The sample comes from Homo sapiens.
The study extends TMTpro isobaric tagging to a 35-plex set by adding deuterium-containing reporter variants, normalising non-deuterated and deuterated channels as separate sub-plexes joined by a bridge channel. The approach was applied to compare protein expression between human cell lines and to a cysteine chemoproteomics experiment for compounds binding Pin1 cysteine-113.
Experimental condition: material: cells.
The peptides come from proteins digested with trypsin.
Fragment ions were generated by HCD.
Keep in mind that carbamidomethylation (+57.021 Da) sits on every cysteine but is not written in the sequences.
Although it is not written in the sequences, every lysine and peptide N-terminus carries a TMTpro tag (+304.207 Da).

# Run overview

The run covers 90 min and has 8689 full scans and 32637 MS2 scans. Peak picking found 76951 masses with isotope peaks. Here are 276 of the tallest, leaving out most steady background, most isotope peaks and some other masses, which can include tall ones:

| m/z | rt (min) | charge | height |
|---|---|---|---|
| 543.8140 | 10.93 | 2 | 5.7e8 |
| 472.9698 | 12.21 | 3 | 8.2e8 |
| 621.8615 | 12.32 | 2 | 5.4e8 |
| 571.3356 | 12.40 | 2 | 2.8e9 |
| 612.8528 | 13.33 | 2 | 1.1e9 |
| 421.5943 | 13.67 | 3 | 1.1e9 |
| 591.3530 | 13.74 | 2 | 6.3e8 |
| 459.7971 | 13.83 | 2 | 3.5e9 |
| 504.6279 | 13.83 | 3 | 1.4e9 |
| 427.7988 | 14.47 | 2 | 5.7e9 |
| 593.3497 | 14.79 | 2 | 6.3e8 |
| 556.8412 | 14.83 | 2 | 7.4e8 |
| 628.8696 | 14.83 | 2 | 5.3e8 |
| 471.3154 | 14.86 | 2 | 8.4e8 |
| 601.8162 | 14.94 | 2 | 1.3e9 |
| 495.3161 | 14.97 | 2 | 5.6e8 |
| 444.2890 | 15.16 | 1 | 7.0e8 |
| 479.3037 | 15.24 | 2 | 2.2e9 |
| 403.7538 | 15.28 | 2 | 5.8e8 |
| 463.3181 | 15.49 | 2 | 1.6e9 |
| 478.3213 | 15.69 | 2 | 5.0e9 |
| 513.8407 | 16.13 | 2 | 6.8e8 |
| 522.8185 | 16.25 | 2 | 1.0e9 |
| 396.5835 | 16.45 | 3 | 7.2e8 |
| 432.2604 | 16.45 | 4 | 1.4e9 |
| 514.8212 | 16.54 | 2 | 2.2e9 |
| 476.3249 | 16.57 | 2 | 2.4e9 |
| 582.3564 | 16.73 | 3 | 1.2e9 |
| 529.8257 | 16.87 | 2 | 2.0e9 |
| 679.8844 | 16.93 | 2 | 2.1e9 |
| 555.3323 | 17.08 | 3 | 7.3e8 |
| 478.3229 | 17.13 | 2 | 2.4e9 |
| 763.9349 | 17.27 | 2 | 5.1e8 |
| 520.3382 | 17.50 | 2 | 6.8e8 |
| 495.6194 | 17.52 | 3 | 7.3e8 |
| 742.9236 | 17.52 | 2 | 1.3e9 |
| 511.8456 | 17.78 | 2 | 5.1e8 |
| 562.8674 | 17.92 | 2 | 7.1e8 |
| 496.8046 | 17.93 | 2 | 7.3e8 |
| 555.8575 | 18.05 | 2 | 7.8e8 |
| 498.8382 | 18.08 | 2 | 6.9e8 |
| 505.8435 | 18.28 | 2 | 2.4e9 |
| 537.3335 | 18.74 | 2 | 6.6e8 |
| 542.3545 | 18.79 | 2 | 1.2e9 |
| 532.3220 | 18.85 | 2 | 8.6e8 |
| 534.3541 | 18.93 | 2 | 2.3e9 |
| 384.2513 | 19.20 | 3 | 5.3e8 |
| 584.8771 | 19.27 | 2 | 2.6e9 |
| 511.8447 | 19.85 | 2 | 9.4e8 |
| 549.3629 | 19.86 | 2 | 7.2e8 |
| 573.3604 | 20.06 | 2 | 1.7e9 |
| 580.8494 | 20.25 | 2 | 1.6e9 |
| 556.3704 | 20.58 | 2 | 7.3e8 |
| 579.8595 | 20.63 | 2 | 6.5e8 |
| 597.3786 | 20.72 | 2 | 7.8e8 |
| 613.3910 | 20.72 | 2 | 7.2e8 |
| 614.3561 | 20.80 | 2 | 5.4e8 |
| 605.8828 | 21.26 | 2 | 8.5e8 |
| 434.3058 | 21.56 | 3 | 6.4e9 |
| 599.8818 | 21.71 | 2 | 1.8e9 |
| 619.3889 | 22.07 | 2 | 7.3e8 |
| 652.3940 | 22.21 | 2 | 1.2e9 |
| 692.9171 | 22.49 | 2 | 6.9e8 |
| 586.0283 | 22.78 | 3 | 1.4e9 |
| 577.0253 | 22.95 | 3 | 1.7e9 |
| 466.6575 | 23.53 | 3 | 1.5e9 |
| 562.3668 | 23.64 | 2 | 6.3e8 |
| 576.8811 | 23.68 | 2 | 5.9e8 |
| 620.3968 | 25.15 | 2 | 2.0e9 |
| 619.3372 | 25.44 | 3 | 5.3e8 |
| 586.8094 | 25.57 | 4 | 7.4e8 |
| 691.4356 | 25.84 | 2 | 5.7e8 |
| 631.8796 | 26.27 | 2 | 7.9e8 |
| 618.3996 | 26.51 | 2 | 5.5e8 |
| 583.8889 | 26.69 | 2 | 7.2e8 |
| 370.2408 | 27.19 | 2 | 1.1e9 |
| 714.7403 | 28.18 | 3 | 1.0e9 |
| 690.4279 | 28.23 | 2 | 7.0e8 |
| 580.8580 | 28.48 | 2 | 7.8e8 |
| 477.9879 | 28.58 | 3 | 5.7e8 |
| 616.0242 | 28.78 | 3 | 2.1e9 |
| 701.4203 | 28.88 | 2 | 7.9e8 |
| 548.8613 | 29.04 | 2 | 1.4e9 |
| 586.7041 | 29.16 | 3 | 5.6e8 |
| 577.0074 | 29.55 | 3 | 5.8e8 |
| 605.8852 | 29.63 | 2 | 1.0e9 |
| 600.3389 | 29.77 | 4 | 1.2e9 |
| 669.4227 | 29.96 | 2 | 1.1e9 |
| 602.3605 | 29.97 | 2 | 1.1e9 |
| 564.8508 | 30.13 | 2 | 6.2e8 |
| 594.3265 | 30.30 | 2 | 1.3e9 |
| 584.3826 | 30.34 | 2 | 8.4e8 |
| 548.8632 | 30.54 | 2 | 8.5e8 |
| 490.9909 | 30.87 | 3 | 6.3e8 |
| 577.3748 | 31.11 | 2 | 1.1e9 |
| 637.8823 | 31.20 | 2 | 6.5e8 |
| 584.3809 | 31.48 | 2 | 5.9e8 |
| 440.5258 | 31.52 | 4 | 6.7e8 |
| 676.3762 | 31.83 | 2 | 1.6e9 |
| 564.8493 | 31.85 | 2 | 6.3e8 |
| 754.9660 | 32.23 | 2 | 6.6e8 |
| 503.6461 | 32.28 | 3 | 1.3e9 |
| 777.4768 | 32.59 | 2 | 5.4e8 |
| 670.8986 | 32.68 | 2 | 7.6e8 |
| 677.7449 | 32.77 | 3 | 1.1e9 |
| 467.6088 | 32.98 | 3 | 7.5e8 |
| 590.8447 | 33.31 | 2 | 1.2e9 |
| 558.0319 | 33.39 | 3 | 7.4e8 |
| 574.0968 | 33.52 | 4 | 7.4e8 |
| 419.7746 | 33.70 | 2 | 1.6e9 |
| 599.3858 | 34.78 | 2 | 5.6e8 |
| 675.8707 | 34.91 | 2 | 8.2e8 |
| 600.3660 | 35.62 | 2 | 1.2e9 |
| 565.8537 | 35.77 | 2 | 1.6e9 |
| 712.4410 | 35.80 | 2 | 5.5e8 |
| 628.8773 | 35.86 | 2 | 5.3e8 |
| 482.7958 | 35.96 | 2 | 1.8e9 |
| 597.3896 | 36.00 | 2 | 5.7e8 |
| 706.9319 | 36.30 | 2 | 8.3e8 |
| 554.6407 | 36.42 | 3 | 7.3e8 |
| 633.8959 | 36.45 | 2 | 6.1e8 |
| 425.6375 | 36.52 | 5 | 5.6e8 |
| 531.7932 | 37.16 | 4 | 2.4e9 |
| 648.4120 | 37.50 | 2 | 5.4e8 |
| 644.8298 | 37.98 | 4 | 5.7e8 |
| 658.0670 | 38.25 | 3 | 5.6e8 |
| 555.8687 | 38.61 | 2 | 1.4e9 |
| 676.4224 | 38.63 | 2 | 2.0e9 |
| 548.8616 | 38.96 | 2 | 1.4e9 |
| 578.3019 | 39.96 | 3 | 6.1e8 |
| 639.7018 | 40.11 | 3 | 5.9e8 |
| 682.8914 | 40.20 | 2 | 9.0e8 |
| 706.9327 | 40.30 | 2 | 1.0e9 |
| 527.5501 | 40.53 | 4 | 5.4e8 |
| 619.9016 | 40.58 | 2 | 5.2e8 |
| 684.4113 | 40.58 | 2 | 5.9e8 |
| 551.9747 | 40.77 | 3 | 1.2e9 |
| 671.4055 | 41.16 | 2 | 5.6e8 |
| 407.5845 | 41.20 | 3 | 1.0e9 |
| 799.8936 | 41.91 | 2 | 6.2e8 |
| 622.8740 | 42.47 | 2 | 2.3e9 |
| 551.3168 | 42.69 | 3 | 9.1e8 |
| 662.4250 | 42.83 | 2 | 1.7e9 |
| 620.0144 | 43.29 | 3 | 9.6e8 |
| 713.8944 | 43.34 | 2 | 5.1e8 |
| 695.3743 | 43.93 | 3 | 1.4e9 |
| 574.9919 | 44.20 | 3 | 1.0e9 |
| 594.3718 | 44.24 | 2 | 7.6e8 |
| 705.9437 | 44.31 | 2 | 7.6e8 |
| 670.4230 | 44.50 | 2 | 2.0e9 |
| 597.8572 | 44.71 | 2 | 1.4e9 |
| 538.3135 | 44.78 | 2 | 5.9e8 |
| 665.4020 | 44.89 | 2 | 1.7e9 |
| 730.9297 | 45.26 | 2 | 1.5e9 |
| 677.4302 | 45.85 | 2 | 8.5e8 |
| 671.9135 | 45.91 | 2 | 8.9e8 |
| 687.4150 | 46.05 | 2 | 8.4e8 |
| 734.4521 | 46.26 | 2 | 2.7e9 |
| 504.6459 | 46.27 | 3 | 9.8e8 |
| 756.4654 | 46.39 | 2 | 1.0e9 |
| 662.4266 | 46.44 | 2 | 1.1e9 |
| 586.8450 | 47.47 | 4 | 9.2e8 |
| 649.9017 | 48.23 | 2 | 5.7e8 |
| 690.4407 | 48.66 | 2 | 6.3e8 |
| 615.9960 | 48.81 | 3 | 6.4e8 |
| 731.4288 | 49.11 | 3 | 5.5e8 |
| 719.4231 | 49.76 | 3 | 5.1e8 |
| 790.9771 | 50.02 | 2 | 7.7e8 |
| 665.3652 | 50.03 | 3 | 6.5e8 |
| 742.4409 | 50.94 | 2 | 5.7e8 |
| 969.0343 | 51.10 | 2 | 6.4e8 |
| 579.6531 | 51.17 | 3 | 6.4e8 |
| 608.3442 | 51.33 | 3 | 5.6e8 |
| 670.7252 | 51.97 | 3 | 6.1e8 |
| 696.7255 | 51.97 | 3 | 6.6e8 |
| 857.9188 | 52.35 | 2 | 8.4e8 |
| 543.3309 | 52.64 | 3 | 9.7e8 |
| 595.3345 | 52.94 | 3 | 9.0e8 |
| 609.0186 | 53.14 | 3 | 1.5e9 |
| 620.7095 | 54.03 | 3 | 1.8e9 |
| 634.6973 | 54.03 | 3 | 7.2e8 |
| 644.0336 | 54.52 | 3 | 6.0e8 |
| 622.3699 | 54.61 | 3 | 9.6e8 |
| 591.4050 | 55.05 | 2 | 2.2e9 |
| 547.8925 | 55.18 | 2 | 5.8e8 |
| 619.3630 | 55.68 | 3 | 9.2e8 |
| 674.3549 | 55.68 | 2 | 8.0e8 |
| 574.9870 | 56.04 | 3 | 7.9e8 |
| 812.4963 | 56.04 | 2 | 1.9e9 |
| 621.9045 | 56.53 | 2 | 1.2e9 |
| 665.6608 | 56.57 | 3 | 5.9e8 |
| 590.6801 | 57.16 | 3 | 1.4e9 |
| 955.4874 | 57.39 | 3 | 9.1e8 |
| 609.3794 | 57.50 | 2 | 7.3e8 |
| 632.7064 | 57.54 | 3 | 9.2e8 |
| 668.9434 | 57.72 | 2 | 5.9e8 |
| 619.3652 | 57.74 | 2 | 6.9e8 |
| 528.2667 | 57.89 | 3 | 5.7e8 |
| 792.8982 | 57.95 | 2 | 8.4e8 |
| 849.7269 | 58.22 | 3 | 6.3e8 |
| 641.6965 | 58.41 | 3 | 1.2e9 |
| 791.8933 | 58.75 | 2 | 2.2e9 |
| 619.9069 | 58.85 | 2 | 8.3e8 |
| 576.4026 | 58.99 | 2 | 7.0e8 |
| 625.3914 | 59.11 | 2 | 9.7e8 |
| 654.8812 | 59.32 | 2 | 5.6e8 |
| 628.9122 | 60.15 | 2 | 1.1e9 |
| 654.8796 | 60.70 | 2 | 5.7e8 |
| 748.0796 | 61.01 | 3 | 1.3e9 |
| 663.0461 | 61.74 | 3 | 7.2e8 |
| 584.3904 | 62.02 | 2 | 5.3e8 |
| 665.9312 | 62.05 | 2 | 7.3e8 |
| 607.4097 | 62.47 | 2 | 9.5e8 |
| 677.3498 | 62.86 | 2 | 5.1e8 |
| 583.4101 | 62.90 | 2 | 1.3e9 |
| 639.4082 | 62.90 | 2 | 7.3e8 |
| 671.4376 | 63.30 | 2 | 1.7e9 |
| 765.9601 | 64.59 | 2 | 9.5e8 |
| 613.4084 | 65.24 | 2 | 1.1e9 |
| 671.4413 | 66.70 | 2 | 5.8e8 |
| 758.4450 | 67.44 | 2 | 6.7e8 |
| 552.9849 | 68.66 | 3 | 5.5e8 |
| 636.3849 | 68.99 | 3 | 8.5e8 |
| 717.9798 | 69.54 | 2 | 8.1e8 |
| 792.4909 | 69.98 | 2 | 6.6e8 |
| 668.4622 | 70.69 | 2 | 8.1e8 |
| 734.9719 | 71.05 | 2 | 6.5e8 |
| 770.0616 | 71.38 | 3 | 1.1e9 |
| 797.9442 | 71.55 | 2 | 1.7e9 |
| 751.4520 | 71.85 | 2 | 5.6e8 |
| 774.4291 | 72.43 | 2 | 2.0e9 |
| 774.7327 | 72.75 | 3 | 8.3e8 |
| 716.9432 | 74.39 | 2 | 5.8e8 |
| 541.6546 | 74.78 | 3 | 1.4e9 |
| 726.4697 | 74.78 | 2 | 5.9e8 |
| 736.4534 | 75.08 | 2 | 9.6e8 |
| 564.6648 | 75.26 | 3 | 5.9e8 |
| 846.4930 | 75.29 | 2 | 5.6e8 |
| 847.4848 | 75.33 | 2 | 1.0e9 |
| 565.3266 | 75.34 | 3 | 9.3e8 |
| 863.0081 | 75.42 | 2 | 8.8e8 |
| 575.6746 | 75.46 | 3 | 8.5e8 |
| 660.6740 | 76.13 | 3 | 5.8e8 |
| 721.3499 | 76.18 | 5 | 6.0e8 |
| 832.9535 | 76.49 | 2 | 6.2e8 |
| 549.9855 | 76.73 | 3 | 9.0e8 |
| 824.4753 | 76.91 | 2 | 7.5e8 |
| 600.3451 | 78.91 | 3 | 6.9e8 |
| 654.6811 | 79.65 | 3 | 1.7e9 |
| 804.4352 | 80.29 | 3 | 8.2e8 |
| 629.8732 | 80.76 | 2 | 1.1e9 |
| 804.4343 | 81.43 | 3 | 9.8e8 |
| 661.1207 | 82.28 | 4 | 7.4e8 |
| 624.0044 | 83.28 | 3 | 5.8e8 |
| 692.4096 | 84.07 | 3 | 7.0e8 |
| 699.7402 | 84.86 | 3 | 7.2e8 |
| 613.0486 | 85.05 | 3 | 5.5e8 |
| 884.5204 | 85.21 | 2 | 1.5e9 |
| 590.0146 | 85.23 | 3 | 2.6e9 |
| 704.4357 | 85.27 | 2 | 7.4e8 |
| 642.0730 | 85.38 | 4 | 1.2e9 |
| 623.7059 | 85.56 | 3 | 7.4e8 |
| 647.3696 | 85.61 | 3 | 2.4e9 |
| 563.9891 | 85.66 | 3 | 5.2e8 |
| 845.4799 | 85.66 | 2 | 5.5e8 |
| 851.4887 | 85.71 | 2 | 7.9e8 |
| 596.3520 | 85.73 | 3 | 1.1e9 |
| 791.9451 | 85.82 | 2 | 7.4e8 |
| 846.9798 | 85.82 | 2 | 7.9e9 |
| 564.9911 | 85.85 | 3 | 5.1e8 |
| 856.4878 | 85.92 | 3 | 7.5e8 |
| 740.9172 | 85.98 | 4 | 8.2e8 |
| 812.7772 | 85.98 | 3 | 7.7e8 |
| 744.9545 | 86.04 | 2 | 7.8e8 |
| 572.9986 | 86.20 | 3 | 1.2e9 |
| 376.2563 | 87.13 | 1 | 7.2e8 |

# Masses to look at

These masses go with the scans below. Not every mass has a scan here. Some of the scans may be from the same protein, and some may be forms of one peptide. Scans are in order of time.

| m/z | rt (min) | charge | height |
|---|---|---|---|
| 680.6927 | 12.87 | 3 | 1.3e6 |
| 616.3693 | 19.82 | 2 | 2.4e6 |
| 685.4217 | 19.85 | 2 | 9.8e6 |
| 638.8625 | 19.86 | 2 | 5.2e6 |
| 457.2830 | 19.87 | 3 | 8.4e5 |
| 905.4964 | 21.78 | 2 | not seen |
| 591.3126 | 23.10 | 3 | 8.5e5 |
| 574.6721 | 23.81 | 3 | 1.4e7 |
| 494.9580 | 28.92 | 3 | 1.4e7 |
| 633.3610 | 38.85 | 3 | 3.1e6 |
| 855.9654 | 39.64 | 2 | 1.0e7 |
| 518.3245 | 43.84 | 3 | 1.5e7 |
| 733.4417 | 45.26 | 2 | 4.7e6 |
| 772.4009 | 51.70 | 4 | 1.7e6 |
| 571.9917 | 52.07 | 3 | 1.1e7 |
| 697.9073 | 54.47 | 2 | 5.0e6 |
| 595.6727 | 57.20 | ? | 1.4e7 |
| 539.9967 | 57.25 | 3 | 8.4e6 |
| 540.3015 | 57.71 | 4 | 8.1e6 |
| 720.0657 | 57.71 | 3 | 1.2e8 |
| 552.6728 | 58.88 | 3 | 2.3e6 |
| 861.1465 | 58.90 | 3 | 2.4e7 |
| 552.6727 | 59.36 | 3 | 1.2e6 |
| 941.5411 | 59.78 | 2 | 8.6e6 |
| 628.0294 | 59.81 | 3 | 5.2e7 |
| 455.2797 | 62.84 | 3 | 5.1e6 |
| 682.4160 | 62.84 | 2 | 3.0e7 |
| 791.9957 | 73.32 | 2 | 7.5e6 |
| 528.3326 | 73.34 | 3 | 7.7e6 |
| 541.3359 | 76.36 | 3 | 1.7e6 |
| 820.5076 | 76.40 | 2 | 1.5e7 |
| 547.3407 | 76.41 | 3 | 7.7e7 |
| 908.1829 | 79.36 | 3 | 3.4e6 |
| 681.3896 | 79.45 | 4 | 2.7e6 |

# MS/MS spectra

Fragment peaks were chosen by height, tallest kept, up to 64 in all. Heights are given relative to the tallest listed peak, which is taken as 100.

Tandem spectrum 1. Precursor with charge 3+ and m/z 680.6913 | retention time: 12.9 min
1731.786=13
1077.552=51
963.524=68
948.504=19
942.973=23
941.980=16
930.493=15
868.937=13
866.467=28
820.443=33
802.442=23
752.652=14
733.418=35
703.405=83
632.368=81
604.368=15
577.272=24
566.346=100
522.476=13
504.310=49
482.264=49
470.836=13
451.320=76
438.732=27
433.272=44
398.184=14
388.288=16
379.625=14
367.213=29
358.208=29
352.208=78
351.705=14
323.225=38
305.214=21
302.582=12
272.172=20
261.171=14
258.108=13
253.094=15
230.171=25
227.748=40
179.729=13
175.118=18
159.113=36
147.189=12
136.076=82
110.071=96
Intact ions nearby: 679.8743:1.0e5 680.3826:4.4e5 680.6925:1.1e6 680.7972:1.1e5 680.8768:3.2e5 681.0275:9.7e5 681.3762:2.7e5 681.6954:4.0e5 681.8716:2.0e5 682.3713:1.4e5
Best hit: QAQTSQEPYHDK - 99%
Source protein: Lymphoid enhancer-binding factor 1 (LEF1, Q9UJU2)
Peak identities:
110.071  immonium H
136.076  immonium Y
253.094  internal-HD
258.108  internal-QE
305.214  whole tag
352.208  y3^2
398.184  internal-PYH
433.272  b1
451.320  y1
482.264  y5^2
504.310  b2
566.346  y2
604.368  a3
632.368  b3
703.405  y3
733.418  b4
802.442  b5-18
820.443  b5
866.467  y4
930.493  b6-18
948.504  b6
963.524  y5
1077.552  b7

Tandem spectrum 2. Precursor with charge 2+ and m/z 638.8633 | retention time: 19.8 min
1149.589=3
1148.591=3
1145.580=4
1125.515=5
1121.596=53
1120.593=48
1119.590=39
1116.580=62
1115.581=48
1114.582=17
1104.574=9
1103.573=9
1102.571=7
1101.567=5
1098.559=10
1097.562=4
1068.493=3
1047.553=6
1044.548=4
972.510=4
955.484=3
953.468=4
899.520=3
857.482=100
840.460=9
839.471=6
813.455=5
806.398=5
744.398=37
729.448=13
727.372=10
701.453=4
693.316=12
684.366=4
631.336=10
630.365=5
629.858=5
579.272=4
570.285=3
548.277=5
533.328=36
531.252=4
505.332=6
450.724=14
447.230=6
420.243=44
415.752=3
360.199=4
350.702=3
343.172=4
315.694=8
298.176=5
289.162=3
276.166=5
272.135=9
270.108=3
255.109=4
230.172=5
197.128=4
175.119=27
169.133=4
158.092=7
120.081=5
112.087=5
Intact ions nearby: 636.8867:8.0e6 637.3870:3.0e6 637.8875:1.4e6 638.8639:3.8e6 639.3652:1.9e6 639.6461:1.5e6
Best hit: DIPVTSANR - 99%
Source protein: Ubiquitin-protein ligase E3C (UBE3C, Q15386)
Peak identities:
112.087  immonium R-17
158.092  y1-17
169.133  internal-PV-28
175.119  y1
197.128  internal-PV
272.135  y2-17
289.162  y2
298.176  internal-PVT
343.172  y3-17
360.199  y3
420.243  b1
447.230  y4
505.332  a2
531.252  y5-17
533.328  b2
548.277  y5
570.285  internal-PVTSAN
629.858  p-18^2
630.365  p-18^2 13C
701.453  a4
727.372  y7-17
729.448  b4
744.398  y7
839.471  y8-18
840.460  y8-17
857.482  y8
899.520  b6-18

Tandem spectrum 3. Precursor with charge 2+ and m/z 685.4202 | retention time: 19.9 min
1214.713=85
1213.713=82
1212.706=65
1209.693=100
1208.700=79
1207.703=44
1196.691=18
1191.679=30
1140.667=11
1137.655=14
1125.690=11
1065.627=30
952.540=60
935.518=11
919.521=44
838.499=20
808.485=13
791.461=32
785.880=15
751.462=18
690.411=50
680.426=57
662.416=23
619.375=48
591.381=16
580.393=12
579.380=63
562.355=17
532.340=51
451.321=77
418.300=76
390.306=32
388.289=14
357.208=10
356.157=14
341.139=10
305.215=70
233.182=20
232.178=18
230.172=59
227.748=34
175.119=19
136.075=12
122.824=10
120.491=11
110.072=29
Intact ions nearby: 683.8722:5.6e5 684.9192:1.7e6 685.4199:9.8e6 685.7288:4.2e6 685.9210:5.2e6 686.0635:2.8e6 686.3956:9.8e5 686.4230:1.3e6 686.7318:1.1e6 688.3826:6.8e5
Best hit: LNSATQK - 99%
Source protein: Pre-mRNA-splicing factor 18 (PRPF18, Q99633)
Peak identities:
305.215  whole tag
390.306  a1
418.300  b1
451.321  y1
532.340  b2
562.355  y2-17
579.380  y2
591.381  a3
619.375  b3
662.416  y3-18
680.426  y3
690.411  b4
751.462  y4
791.461  b5
838.499  y5
919.521  b6
935.518  y6-17
952.540  y6

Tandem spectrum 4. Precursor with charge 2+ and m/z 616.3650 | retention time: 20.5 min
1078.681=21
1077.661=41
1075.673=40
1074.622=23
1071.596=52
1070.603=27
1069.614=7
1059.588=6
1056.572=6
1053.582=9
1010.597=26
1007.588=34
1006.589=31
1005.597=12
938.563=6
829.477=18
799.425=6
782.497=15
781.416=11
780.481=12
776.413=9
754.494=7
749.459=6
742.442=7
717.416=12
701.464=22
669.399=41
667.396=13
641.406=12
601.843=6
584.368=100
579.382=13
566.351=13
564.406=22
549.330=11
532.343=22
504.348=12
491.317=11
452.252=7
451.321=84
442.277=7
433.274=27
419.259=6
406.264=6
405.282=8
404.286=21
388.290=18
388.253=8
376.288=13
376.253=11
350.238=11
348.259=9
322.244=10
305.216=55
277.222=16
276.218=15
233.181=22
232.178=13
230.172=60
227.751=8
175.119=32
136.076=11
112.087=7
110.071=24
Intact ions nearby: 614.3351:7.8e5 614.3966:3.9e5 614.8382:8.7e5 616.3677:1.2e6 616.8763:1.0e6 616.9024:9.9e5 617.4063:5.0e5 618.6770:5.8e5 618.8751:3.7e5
Best hit: not identified

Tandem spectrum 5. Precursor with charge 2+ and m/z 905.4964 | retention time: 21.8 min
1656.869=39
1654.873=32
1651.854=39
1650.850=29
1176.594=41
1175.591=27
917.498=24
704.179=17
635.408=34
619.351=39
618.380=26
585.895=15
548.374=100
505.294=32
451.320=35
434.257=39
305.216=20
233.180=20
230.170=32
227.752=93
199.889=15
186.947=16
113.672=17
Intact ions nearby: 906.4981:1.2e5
Best hit: EALGQNEESPK - 99%
Source protein: tRNA endonuclease ANKZF1 (ANKZF1, Q9H8Y5)
Peak identities:
305.216  whole tag
434.257  b1
451.320  y1
505.294  b2
548.374  y2
618.380  b3
635.408  y3
917.498  b6
1175.591  b8

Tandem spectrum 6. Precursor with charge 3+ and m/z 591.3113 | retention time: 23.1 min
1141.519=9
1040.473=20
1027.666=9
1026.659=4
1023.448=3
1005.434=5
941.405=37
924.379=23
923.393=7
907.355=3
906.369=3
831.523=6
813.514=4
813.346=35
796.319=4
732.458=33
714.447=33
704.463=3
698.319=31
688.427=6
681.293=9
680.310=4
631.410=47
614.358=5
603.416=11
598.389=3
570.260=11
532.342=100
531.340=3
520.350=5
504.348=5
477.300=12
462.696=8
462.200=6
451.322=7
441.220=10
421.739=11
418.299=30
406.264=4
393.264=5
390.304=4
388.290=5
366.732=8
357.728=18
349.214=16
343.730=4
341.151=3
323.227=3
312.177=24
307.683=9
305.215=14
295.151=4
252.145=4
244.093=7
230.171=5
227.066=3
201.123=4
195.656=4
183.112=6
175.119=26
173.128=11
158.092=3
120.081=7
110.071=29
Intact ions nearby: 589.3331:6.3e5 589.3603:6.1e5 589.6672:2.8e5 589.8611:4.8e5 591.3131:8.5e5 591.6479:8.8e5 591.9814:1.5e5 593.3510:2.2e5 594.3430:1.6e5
Best hit: LNVTVQDQEEHR - 99%
Source protein: Ethanolamine kinase 1 (ETNK1, Q9HBU6)
Peak identities:
110.071  immonium H
158.092  y1-17
173.128  internal-VT-28
175.119  y1
183.112  internal-VT-18
201.123  internal-VT
244.093  internal-QD
295.151  y2-17
305.215  whole tag
312.177  y2
341.151  y5-17^2
390.304  a1
418.299  b1
441.220  y3
462.200  y7-18^2
462.696  y7-17^2
504.348  a2
532.342  b2
570.260  y4
603.416  a3
631.410  b3
680.310  y5-18
681.293  y5-17
698.319  y5
704.463  a4
714.447  b4-18
732.458  b4
796.319  y6-17
813.346  y6
813.514  b5-18
831.523  b5
923.393  y7-18
924.379  y7-17
941.405  y7
1023.448  y8-17
1040.473  y8
1141.519  y9

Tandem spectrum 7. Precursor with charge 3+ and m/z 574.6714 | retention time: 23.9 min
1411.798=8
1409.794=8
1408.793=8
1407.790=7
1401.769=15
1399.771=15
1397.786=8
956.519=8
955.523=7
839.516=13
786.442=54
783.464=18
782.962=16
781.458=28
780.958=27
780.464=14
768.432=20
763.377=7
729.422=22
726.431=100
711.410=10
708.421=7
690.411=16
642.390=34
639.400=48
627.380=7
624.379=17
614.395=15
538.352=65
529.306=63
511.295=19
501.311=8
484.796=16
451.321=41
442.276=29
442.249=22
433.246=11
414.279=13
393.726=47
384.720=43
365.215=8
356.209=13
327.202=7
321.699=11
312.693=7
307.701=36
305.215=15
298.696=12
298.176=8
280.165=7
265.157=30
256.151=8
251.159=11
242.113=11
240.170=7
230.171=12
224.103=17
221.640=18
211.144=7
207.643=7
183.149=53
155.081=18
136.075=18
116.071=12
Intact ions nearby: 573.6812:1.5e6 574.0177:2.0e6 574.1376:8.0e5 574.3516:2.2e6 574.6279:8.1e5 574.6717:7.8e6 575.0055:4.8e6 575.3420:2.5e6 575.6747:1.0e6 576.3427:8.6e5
Best hit: HSISGPISTSK - 99%
Source protein: Cytospin-A (SPECC1L, Q69YQ0)
Peak identities:
155.081  internal-GP
183.149  internal-PI-28
211.144  internal-PI
221.640  b1^2
224.103  internal-SGP-18
242.113  internal-SGP
256.151  b2-18^2
265.157  b2^2
280.165  internal-PIS-18
298.176  internal-PIS
305.215  whole tag
312.693  b3-18^2
321.699  b3^2
356.209  b4-18^2
365.215  b4^2
384.720  b5-18^2
393.726  b5^2
414.279  a1
433.246  b6-18^2
442.249  b6^2
442.276  b1
451.321  y1
501.311  a2
511.295  b2-18
529.306  b2
538.352  y2
614.395  a3
624.379  b3-18
639.400  y3
642.390  b3
708.421  y4-18
711.410  b4-18
726.431  y4
729.422  b4
768.432  b5-18
786.442  b5
839.516  y5

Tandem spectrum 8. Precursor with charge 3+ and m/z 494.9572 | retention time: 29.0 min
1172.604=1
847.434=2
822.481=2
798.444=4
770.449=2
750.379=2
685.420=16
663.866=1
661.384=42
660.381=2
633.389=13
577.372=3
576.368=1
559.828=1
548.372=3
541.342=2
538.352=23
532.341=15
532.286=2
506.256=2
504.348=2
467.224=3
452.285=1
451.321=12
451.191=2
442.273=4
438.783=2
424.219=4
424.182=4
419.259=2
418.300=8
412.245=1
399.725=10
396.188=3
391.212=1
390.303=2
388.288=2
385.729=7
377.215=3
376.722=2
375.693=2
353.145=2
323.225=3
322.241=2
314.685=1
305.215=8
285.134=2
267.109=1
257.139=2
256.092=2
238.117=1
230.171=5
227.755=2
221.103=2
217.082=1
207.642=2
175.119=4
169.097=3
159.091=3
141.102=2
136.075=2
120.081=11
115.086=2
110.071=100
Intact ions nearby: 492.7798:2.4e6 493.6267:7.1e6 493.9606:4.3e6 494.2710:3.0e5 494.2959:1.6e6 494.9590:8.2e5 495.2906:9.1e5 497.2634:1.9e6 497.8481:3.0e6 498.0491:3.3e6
Best hit: LNEHFSK - 98%
Source protein: RNA-binding protein 27 (RBM27, Q9P2N5)
Peak identities:
110.071  immonium H
120.081  immonium F
257.139  internal-HF-28
267.109  internal-EH
285.134  internal-HF
305.215  whole tag
390.303  a1
391.212  b4-17^2
399.725  b4^2
418.300  b1
451.321  y1
504.348  a2
532.341  b2
538.352  y2
633.389  a3
661.384  b3
685.420  y3
770.449  a4
798.444  b4
822.481  y4

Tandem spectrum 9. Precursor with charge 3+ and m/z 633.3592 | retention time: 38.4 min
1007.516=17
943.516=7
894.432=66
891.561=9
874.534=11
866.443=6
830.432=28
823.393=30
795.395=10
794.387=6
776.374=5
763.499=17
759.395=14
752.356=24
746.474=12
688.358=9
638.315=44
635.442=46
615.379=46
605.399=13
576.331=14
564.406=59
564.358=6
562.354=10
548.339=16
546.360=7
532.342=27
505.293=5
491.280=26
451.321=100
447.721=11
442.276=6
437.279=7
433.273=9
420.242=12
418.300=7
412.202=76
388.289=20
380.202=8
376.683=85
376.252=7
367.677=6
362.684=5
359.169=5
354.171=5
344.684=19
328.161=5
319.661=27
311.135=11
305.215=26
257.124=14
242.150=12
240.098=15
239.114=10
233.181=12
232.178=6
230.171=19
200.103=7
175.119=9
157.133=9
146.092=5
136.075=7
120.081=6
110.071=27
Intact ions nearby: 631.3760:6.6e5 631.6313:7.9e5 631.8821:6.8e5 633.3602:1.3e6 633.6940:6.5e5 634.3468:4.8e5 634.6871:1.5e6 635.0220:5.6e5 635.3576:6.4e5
Best hit: DAM(ox)NAAIQQAIK - 99%
Source protein: Cytoplasmic 60S subunit biogenesis factor ZNF622 (ZNF622, Q969S3)
Peak identities:
257.124  internal-NAA
305.215  whole tag
328.161  internal-QQA
420.242  b1
451.321  y1
491.280  b2
564.406  y2
635.442  y3
638.315  b3
688.358  b4-64
746.474  y4-17
752.356  b4
759.395  b5-64
763.499  y4
795.395  a5
823.393  b5
830.432  b6-64
866.443  a6
874.534  y5-17
891.561  y5
894.432  b6
943.516  b7-64
1007.516  b7

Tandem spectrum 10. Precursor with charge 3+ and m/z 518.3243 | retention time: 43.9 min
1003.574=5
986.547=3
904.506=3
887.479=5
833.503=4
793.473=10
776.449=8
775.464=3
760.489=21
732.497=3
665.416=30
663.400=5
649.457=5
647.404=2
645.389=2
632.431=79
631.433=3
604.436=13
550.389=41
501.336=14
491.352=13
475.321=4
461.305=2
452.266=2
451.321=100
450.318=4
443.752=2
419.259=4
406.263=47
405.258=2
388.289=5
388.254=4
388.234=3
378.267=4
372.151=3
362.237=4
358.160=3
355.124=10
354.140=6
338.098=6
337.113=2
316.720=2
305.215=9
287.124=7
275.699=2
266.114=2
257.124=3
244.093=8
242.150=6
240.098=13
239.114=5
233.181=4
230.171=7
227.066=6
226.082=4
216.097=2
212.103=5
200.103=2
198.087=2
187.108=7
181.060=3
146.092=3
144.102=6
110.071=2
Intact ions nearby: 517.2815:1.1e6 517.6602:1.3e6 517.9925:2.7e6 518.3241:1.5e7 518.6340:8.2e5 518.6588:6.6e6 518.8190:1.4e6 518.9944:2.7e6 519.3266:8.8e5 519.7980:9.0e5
Best hit: TLLQQDVK - 99%
Source protein: Selenoprotein K (SELENOK, Q9Y6D0)
Peak identities:
216.097  internal-QD-28
242.150  internal-LQ
244.093  internal-QD
257.124  internal-QQ
275.699  y2^2
305.215  whole tag
372.151  internal-QQD
378.267  a1
388.234  y4-18^2
406.263  b1
451.321  y1
452.266  y5-18^2
491.352  a2
501.336  b2-18
550.389  y2
604.436  a3
632.431  b3
647.404  y3-18
665.416  y3
732.497  a4
760.489  b4
775.464  y4-18
776.449  y4-17
793.473  y4
904.506  y5-17
986.547  b6-17
1003.574  b6

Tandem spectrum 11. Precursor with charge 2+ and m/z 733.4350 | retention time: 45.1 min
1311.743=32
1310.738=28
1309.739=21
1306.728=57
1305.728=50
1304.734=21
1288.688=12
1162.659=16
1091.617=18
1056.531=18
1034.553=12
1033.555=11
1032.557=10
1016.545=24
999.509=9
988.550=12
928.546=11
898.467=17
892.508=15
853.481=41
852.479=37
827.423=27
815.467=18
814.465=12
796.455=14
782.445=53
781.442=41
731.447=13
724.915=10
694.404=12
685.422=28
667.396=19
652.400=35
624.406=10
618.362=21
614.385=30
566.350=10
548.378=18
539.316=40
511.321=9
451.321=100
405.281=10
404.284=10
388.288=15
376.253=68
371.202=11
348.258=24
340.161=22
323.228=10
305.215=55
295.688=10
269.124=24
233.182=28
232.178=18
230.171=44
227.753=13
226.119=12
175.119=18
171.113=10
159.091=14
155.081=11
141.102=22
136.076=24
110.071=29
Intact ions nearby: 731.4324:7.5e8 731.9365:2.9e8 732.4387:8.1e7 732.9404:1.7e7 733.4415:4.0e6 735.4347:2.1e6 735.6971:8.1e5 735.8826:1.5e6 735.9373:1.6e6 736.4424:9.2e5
Best hit: AYLEAYK - 99%
Source protein: Ethanolamine kinase 1 (ETNK1, Q9HBU6)
Peak identities:
136.076  immonium Y
305.215  whole tag
348.258  a1
376.253  b1
451.321  y1
511.321  a2
539.316  b2
614.385  y2
624.406  a3
652.400  b3
685.422  y3
724.915  p-17^2
781.442  b4
796.455  y4-18
814.465  y4
852.479  b5

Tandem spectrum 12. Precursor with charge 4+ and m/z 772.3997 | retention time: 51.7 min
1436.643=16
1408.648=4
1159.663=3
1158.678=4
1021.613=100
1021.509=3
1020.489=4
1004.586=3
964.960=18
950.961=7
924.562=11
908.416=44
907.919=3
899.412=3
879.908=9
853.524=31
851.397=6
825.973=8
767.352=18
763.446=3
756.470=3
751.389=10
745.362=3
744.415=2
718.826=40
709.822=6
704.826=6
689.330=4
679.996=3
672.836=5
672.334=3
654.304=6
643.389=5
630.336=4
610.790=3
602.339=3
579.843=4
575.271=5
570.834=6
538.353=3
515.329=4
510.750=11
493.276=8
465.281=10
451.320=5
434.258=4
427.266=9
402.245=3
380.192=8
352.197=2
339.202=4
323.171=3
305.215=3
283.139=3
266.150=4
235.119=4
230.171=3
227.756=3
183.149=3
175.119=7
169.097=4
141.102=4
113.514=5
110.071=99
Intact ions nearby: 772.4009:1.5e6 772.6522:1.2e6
Best hit: EERGEDEASEPPAGGLHPAPLQLGLGR - 99%
Source protein: Fibrosin-1-like protein (FBRSL1, Q9HCM7)
Peak identities:
110.071  immonium H
141.102  internal-PA-28
169.097  internal-PA
175.119  y1
235.119  internal-HP
266.150  internal-PPA
283.139  internal-PAGG
305.215  whole tag
323.171  internal-PPAG
339.202  internal-PLQ
380.192  internal-PPAGG
402.245  y4
427.266  y8^2
434.258  b1
493.276  internal-PPAGGL
510.750  b6^2
515.329  y5
575.271  b7^2
579.843  y11^2
610.790  b8^2
643.389  y6
654.304  b9^2
689.330  b17^3
709.822  b10-18^2
718.826  b10^2
745.362  b19^3
756.470  y7
767.352  b11^2
825.973  y17^2
851.397  b13^2
853.524  y8
879.908  b14^2
899.412  b15-18^2
908.416  b15^2
924.562  y9
964.960  b16^2
1004.586  y10-17
1020.489  b6
1021.613  y10
1158.678  y11
1408.648  a10
1436.643  b10

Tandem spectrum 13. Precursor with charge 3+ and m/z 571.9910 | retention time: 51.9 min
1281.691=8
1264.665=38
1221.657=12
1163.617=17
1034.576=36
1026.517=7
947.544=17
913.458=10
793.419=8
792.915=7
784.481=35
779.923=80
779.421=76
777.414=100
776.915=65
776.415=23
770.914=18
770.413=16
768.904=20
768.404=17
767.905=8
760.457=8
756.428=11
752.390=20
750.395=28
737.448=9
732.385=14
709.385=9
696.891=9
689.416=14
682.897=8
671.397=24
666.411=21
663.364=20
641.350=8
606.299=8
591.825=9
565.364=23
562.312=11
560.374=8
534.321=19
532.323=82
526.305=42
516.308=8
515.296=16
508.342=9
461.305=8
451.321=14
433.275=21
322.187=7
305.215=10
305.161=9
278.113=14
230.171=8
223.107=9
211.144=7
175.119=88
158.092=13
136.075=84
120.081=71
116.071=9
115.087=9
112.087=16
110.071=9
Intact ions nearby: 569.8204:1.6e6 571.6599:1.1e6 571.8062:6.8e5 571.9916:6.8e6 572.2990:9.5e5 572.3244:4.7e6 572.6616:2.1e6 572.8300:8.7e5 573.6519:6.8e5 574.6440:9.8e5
Best hit: QTESYLRPLFR - 99%
Source protein: Pre-mRNA-splicing factor 18 (PRPF18, Q99633)
Peak identities:
112.087  immonium R-17
120.081  immonium F
136.075  immonium Y
158.092  y1-17
175.119  y1
211.144  internal-PL
305.161  y2-17
305.215  whole tag
322.187  y2
433.275  b1
515.296  y4-17
516.308  b2-18
526.305  y8^2
532.323  y4
534.321  b2
591.825  b7^2
641.350  y10^2
663.364  b3
671.397  y5-17
696.891  b9^2
732.385  b4-18
750.395  b4
784.481  y6-17
913.458  b5
947.544  y7-17
1034.576  y8-17
1163.617  y9-17
1264.665  y10-17
1281.691  y10

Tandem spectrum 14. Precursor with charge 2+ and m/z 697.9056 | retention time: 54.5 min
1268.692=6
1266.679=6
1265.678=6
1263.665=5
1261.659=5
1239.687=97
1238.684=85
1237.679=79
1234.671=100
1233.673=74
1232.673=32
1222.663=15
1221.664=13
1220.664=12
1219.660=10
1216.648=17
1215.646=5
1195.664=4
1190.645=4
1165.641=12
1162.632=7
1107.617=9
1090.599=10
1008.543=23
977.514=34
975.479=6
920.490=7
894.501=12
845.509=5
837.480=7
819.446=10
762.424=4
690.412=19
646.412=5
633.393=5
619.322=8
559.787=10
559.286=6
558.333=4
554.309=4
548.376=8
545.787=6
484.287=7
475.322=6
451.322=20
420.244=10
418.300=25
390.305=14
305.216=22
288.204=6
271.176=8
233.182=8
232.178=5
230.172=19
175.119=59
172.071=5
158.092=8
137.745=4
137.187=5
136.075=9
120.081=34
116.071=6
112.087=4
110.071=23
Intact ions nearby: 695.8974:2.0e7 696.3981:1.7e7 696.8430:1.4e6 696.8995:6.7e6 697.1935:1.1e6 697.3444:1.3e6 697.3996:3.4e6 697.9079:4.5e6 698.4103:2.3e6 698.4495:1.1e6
Best hit: LGTGGFGNVIR - 99%
Source protein: Inhibitor of nuclear factor kappa-B kinase subunit beta (IKBKB, O14920)
Peak identities:
112.087  immonium R-17
120.081  immonium F
158.092  y1-17
175.119  y1
271.176  y2-17
288.204  y2
305.216  whole tag
390.305  a1
418.300  b1
475.322  b2
484.287  y4-17
548.376  a3
558.333  y5
633.393  b4
690.412  b5
762.424  y7
819.446  y8
837.480  b6
894.501  b7
920.490  y9
977.514  y10
1008.543  b8
1090.599  b9-17
1107.617  b9

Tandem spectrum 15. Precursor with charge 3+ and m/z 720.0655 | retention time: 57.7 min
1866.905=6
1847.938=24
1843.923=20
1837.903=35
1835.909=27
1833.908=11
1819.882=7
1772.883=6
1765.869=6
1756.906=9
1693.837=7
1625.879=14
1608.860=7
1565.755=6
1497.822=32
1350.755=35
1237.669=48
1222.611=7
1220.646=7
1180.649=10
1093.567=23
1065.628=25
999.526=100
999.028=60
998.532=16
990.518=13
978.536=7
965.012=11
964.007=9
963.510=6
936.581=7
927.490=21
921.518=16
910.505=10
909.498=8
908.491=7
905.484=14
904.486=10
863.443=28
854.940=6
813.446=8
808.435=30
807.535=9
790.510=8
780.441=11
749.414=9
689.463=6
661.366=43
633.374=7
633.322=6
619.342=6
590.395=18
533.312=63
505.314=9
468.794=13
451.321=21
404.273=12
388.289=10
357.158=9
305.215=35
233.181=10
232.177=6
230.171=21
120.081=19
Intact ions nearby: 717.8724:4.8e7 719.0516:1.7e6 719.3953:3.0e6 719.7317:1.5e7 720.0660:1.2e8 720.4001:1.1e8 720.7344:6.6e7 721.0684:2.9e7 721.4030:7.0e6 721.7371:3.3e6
Best hit: PMQFLGDEETVRK - 99%
Source protein: Phosphoglycerate mutase 1 (PGAM1, P18669) (or a close relative)
Peak identities:
120.081  immonium F
305.215  whole tag
404.273  y4^2
451.321  y1
468.794  y5^2
505.314  a2
533.312  b2
590.395  y2-17
619.342  y8^2
633.374  a3
661.366  b3
689.463  y3-17
749.414  y10^2
780.441  a4
790.510  y4-17
807.535  y4
808.435  b4
813.446  y11^2
904.486  b5-17
921.518  b5
936.581  y5
978.536  b6
1065.628  y6
1093.567  b7
1180.649  y7
1220.646  y8-17
1222.611  b8
1237.669  y8
1350.755  y9
1497.822  y10
1608.860  y11-17
1625.879  y11

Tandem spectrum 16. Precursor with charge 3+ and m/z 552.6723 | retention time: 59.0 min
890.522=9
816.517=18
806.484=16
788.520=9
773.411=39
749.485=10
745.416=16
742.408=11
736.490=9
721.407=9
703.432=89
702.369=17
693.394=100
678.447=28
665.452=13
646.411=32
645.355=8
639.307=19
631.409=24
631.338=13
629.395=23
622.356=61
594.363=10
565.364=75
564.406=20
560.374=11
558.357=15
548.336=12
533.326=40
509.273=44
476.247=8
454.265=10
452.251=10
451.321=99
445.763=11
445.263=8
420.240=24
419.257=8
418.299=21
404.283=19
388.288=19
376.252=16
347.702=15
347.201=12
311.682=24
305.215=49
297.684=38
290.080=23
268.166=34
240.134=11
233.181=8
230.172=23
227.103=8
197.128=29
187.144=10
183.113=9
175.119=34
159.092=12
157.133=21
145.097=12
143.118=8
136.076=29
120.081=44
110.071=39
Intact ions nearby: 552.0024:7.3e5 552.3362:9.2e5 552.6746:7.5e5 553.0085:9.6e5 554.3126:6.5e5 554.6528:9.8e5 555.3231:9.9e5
Best hit: M(ox)GLALTALNK - 99%
Source protein: Small glutamine-rich tetratricopeptide repeat-containing protein beta (SGTB, Q96EQ0)
Peak identities:
305.215  whole tag
451.321  y1
452.251  b1
509.273  b2
548.336  y2-17
558.357  b3-64
565.364  y2
594.363  a3
622.356  b3
629.395  b4-64
678.447  y3
693.394  b4
749.485  y4
806.484  b5

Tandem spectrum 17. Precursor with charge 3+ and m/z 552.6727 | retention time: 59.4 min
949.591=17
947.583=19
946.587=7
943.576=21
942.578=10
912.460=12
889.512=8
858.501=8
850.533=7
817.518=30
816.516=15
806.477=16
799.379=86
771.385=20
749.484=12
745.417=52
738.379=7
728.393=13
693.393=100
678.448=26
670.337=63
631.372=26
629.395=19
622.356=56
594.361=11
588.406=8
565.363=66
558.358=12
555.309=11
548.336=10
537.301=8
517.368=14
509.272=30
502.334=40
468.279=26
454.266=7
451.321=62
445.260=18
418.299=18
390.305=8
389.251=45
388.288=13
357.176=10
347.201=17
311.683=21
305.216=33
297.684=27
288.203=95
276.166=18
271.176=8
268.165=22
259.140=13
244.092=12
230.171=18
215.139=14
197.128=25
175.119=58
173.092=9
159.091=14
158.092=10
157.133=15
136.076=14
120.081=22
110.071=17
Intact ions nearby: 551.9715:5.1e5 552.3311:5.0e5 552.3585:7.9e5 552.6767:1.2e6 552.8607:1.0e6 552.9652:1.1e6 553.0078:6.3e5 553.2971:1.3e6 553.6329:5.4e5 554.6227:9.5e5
Same precursor as scan 16 and at about the same time. Shared peaks include scan 16's b2, b3, b4, b5, y1, y2, y3 and y4.
Best hit: M(ox)GLALTALNK - 99%
Source protein: Small glutamine-rich tetratricopeptide repeat-containing protein beta (SGTB, Q96EQ0)
Peak identities:
305.216  whole tag
451.321  y1
509.272  b2
548.336  y2-17
558.358  b3-64
565.363  y2
594.361  a3
622.356  b3
629.395  b4-64
678.448  y3
693.393  b4
749.484  y4
806.477  b5
850.533  y5
889.512  b6-18
946.587  y6-17

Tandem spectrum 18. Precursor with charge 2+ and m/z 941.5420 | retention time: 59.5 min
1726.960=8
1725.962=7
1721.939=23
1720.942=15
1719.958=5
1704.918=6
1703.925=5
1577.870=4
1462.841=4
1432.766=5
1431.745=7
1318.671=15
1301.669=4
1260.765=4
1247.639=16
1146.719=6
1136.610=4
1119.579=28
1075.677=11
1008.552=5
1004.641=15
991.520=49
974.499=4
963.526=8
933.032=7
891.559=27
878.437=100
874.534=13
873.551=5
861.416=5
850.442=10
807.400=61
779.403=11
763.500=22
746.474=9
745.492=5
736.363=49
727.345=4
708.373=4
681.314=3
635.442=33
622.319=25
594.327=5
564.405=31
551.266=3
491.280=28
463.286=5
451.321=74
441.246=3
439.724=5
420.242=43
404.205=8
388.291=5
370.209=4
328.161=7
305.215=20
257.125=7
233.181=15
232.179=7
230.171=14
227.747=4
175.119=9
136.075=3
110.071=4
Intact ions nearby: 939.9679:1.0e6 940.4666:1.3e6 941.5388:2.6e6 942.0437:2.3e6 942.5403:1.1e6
Compared with scan 9, this peptide measures about 15.99 Da lighter. The peaks in common include that scan's b1, b2, y1, y2, y3, y4 and y5. Moved by the same mass: scan 9's b3 to 622.319, b4 to 736.363, b5 to 807.400, b6 to 878.437, b7 to 991.520.
Best hit: DAMNAAIQQAIK - 99%
Source protein: Cytoplasmic 60S subunit biogenesis factor ZNF622 (ZNF622, Q969S3)
Peak identities:
257.125  internal-QQ
305.215  whole tag
328.161  internal-QQA
370.209  internal-IQQ
420.242  b1
441.246  internal-AIQQ
451.321  y1
463.286  a2
491.280  b2
564.405  y2
594.327  a3
622.319  b3
635.442  y3
708.373  a4
736.363  b4
745.492  y4-18
746.474  y4-17
763.500  y4
779.403  a5
807.400  b5
850.442  a6
861.416  b6-17
874.534  y5-17
878.437  b6
891.559  y5
933.032  p-17^2
963.526  a7
974.499  b7-17
991.520  b7
1004.641  y6
1075.677  y7
1119.579  b8
1146.719  y8
1247.639  b9
1260.765  y9
1318.671  b10
1462.841  y11

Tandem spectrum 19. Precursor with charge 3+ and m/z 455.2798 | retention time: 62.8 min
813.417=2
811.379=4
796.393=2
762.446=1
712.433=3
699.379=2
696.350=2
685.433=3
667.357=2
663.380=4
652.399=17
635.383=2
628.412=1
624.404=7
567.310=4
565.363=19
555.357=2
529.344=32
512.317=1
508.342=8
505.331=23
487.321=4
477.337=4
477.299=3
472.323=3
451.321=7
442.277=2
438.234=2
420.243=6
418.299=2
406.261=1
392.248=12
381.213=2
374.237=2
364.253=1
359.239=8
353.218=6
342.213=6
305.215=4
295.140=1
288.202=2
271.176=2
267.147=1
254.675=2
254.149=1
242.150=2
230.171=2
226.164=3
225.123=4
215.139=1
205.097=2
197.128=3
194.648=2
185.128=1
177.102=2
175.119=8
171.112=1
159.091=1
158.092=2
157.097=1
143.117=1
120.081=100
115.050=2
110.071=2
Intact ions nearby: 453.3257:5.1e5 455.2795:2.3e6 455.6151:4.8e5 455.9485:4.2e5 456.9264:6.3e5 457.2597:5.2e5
Best hit: SLFFGGK - 95%
Source protein: tRNA endonuclease ANKZF1 (ANKZF1, Q9H8Y5)
Peak identities:
115.050  internal-GG
120.081  immonium F
177.102  internal-FG-28
205.097  internal-FG
226.164  y1^2
254.675  y2^2
305.215  whole tag
364.253  a1
392.248  b1
451.321  y1
477.337  a2
487.321  b2-18
505.331  b2
508.342  y2
565.363  y3
624.404  a3
652.399  b3
712.433  y4

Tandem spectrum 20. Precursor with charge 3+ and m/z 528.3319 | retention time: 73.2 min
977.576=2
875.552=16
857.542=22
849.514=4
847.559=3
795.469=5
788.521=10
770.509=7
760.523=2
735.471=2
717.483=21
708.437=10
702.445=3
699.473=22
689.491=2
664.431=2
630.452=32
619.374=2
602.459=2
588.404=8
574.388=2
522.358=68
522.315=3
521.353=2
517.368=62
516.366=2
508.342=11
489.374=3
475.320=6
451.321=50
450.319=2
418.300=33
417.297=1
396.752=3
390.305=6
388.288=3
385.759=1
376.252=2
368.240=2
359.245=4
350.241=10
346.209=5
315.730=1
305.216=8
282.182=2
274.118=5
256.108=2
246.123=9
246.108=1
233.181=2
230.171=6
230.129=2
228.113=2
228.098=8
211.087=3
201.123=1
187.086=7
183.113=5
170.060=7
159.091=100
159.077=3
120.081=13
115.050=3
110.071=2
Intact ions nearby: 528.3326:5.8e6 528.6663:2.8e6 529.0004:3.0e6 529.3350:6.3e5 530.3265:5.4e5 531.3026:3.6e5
Best hit: LVISASWAK - 99%
Source protein: Exocyst complex component 4 (EXOC4, Q96A65)
Peak identities:
159.077  internal-SA
159.091  immonium W
183.113  internal-IS-18
201.123  internal-IS
228.098  internal-SAS-18
246.108  internal-SAS
246.123  internal-SW-28
256.108  internal-SW-18
274.118  internal-SW
305.216  whole tag
346.209  y3-17^2
390.305  a1
418.300  b1
451.321  y1
489.374  a2
517.368  b2
522.358  y2
602.459  a3
630.452  b3
689.491  a4
699.473  b4-18
708.437  y3
717.483  b4
760.523  a5
770.509  b5-18
788.521  b5
795.469  y4
847.559  a6
857.542  b6-18
875.552  b6

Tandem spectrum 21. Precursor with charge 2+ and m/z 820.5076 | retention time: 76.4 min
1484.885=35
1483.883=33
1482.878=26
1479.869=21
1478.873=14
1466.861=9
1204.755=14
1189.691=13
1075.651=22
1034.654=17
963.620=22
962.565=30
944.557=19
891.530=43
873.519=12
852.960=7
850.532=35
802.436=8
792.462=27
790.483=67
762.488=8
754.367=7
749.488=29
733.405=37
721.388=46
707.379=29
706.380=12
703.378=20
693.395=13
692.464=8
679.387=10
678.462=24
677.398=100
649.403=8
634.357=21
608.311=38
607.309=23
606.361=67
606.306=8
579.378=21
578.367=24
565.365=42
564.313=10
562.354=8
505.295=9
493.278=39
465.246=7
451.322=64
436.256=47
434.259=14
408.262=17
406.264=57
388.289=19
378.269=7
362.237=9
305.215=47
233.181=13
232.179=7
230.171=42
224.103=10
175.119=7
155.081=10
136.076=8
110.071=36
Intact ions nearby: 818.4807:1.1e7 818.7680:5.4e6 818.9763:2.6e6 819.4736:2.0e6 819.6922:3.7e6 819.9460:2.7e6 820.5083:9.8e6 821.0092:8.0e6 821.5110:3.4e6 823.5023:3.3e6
Against scan 16, the neutral mass is about 15.99 Da lighter. Shared peaks include that scan's y1, y2 and y4. Shifted by that mass: scan 16's b1 to 436.256, b2 to 493.278, b3 to 606.361, b4 to 677.398, b5 to 790.483.
Best hit: MGLALTALNK - 99%
Source protein: Small glutamine-rich tetratricopeptide repeat-containing protein beta (SGTB, Q96EQ0)
Peak identities:
305.215  whole tag
408.262  a1
436.256  b1
451.322  y1
493.278  b2
565.365  y2
578.367  a3
606.361  b3
649.403  a4
677.398  b4
749.488  y4
762.488  a5
790.483  b5
850.532  y5
873.519  b6-18
891.530  b6
944.557  b7-18
962.565  b7
963.620  y6
1034.654  y7
1075.651  b8
1189.691  b9
1204.755  y9

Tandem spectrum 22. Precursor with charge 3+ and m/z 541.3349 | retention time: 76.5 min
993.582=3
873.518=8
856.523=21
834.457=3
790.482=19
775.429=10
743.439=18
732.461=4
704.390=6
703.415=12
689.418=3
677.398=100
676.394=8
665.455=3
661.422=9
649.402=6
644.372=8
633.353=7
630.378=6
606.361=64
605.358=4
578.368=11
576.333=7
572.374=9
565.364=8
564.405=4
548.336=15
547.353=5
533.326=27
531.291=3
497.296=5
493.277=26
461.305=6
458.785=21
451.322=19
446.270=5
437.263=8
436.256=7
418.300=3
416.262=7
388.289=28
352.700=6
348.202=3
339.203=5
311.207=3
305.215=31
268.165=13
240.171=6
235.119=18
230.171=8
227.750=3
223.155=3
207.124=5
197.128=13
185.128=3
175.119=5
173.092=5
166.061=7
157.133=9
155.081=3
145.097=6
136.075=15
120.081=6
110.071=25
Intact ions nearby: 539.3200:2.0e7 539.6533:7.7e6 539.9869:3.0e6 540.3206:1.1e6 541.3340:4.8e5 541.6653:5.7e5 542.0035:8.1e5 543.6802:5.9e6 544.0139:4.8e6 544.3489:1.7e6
Compared with scan 21, the neutral mass is about 18.02 Da lighter. Recurring here: that scan's b1, b2, b3, b4, b5, y1 and y2. Moved by the same mass: that scan's b6 to 873.518.
Best hit: MGLALT(-h2o)ALNK - 90%
Source protein: Small glutamine-rich tetratricopeptide repeat-containing protein beta (SGTB, Q96EQ0)
Peak identities:
268.165  internal-ALT(-h2o)
305.215  whole tag
339.203  internal-ALT(-h2o)A
436.256  b1
451.322  y1
493.277  b2
547.353  y2-18
548.336  y2-17
565.364  y2
578.368  a3
606.361  b3
649.402  a4
661.422  y3-17
677.398  b4
732.461  y4-17
790.482  b5
873.518  b6

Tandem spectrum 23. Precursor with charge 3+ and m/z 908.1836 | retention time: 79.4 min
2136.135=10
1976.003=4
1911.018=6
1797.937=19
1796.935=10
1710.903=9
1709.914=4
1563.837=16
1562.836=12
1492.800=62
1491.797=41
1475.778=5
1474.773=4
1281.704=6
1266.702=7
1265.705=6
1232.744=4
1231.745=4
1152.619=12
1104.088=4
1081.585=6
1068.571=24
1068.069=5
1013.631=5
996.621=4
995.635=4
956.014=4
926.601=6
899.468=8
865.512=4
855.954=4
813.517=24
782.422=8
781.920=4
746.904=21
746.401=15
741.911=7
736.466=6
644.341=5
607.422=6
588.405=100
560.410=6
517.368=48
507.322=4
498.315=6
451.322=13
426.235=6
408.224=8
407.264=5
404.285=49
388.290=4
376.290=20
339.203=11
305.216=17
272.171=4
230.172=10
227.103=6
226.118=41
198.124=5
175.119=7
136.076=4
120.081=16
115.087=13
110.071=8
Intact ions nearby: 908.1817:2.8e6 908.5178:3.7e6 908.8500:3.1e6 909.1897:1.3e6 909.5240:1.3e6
Best hit: VLAPQISFAPEIASEEERK - 99%
Source protein: Ribosyldihydronicotinamide dehydrogenase [quinone] (NQO2, P16083)
Peak identities:
120.081  immonium F
198.124  internal-PQ-28
226.118  internal-PQ
227.103  internal-PE
305.216  whole tag
339.203  internal-PQI
376.290  a1
404.285  b1
426.235  internal-PQIS
451.322  y1
517.368  b2
560.410  a3
588.405  b3
607.422  y2
644.341  internal-PQISFA
736.466  y3
746.401  y10^2
746.904  y10^2 13C
781.920  y11^2
782.422  y11^2 13C
813.517  b5
865.512  y4
926.601  b6
995.635  b7-18
1013.631  b7
1068.069  y16^2
1081.585  y6
1152.619  y7
1231.745  b9
1232.744  b9 13C
1265.705  y8
1266.702  y8 13C
1474.773  y10-17
1475.778  y10-17 13C
1491.797  y10
1492.800  y10 13C
1562.836  y11
1563.837  y11 13C
1709.914  y12
1796.935  y13
1797.937  y13 13C

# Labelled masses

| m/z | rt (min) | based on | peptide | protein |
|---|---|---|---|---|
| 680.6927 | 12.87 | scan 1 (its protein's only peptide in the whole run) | QAQTSQEPYHDK | LEF1 (rests on one peptide) |
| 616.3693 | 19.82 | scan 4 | unlabelled | - |
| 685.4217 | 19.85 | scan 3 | LNSATQK | PRPF18 |
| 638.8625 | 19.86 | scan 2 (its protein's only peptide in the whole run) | DIPVTSANR | UBE3C (rests on one peptide) |
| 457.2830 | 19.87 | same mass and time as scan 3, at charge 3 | LNSATQK | PRPF18 |
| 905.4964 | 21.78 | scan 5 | EALGQNEESPK | ANKZF1 |
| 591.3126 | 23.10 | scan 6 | LNVTVQDQEEHR | ETNK1 |
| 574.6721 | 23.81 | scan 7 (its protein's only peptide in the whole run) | HSISGPISTSK | SPECC1L (rests on one peptide) |
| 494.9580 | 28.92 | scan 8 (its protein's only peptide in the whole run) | LNEHFSK | RBM27 (rests on one peptide) |
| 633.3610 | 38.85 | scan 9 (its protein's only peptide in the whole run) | DAM(ox)NAAIQQAIK | ZNF622 (rests on one peptide) |
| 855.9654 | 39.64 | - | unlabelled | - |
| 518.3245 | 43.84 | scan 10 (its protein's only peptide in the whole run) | TLLQQDVK | SELENOK (rests on one peptide) |
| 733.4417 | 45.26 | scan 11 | AYLEAYK | ETNK1 |
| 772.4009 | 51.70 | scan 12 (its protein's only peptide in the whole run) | EERGEDEASEPPAGGLHPAPLQLGLGR | FBRSL1 (rests on one peptide) |
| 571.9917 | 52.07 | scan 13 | QTESYLRPLFR | PRPF18 |
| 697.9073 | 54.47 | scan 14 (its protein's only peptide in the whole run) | LGTGGFGNVIR | IKBKB (rests on one peptide) |
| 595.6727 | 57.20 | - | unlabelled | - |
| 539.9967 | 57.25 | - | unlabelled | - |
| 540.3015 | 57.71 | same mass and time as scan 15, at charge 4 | PMQFLGDEETVRK | PGAM1 (or a close relative) |
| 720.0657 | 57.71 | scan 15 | PMQFLGDEETVRK | PGAM1 (or a close relative) |
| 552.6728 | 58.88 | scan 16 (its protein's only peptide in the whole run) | M(ox)GLALTALNK | SGTB (rests on one peptide) |
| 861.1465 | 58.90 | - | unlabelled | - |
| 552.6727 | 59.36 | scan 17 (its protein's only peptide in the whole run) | M(ox)GLALTALNK | SGTB (rests on one peptide) |
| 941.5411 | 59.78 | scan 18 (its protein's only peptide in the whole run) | DAMNAAIQQAIK | ZNF622 (rests on one peptide) |
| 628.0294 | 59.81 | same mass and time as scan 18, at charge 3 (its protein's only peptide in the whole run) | DAMNAAIQQAIK | ZNF622 (rests on one peptide) |
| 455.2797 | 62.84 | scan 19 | SLFFGGK | ANKZF1 |
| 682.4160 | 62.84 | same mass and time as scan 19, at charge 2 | SLFFGGK | ANKZF1 |
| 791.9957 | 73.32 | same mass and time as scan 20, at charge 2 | LVISASWAK | EXOC4 |
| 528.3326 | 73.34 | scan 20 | LVISASWAK | EXOC4 |
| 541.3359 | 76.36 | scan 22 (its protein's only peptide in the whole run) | MGLALT(-h2o)ALNK | SGTB (rests on one peptide) |
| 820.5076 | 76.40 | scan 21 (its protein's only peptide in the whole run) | MGLALTALNK | SGTB (rests on one peptide) |
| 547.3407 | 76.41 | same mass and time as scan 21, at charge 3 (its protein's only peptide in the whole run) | MGLALTALNK | SGTB (rests on one peptide) |
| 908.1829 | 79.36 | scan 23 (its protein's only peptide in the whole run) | VLAPQISFAPEIASEEERK | NQO2 (rests on one peptide) |
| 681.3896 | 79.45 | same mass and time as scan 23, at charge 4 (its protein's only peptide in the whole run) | VLAPQISFAPEIASEEERK | NQO2 (rests on one peptide) |

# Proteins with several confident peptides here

- Scans 3 and 13: 2 peptides of Pre-mRNA-splicing factor 18 (PRPF18, Q99633). These scans cover residues 218-235 of its 342 residues.
- Scans 5 and 19: 2 peptides of tRNA endonuclease ANKZF1 (ANKZF1, Q9H8Y5). These scans cover residues 304-310 and 390-400 of its 726 residues.
- Scans 6 and 11: 2 peptides of Ethanolamine kinase 1 (ETNK1, Q9HBU6). These scans cover residues 106-117 and 372-378 of its 452 residues.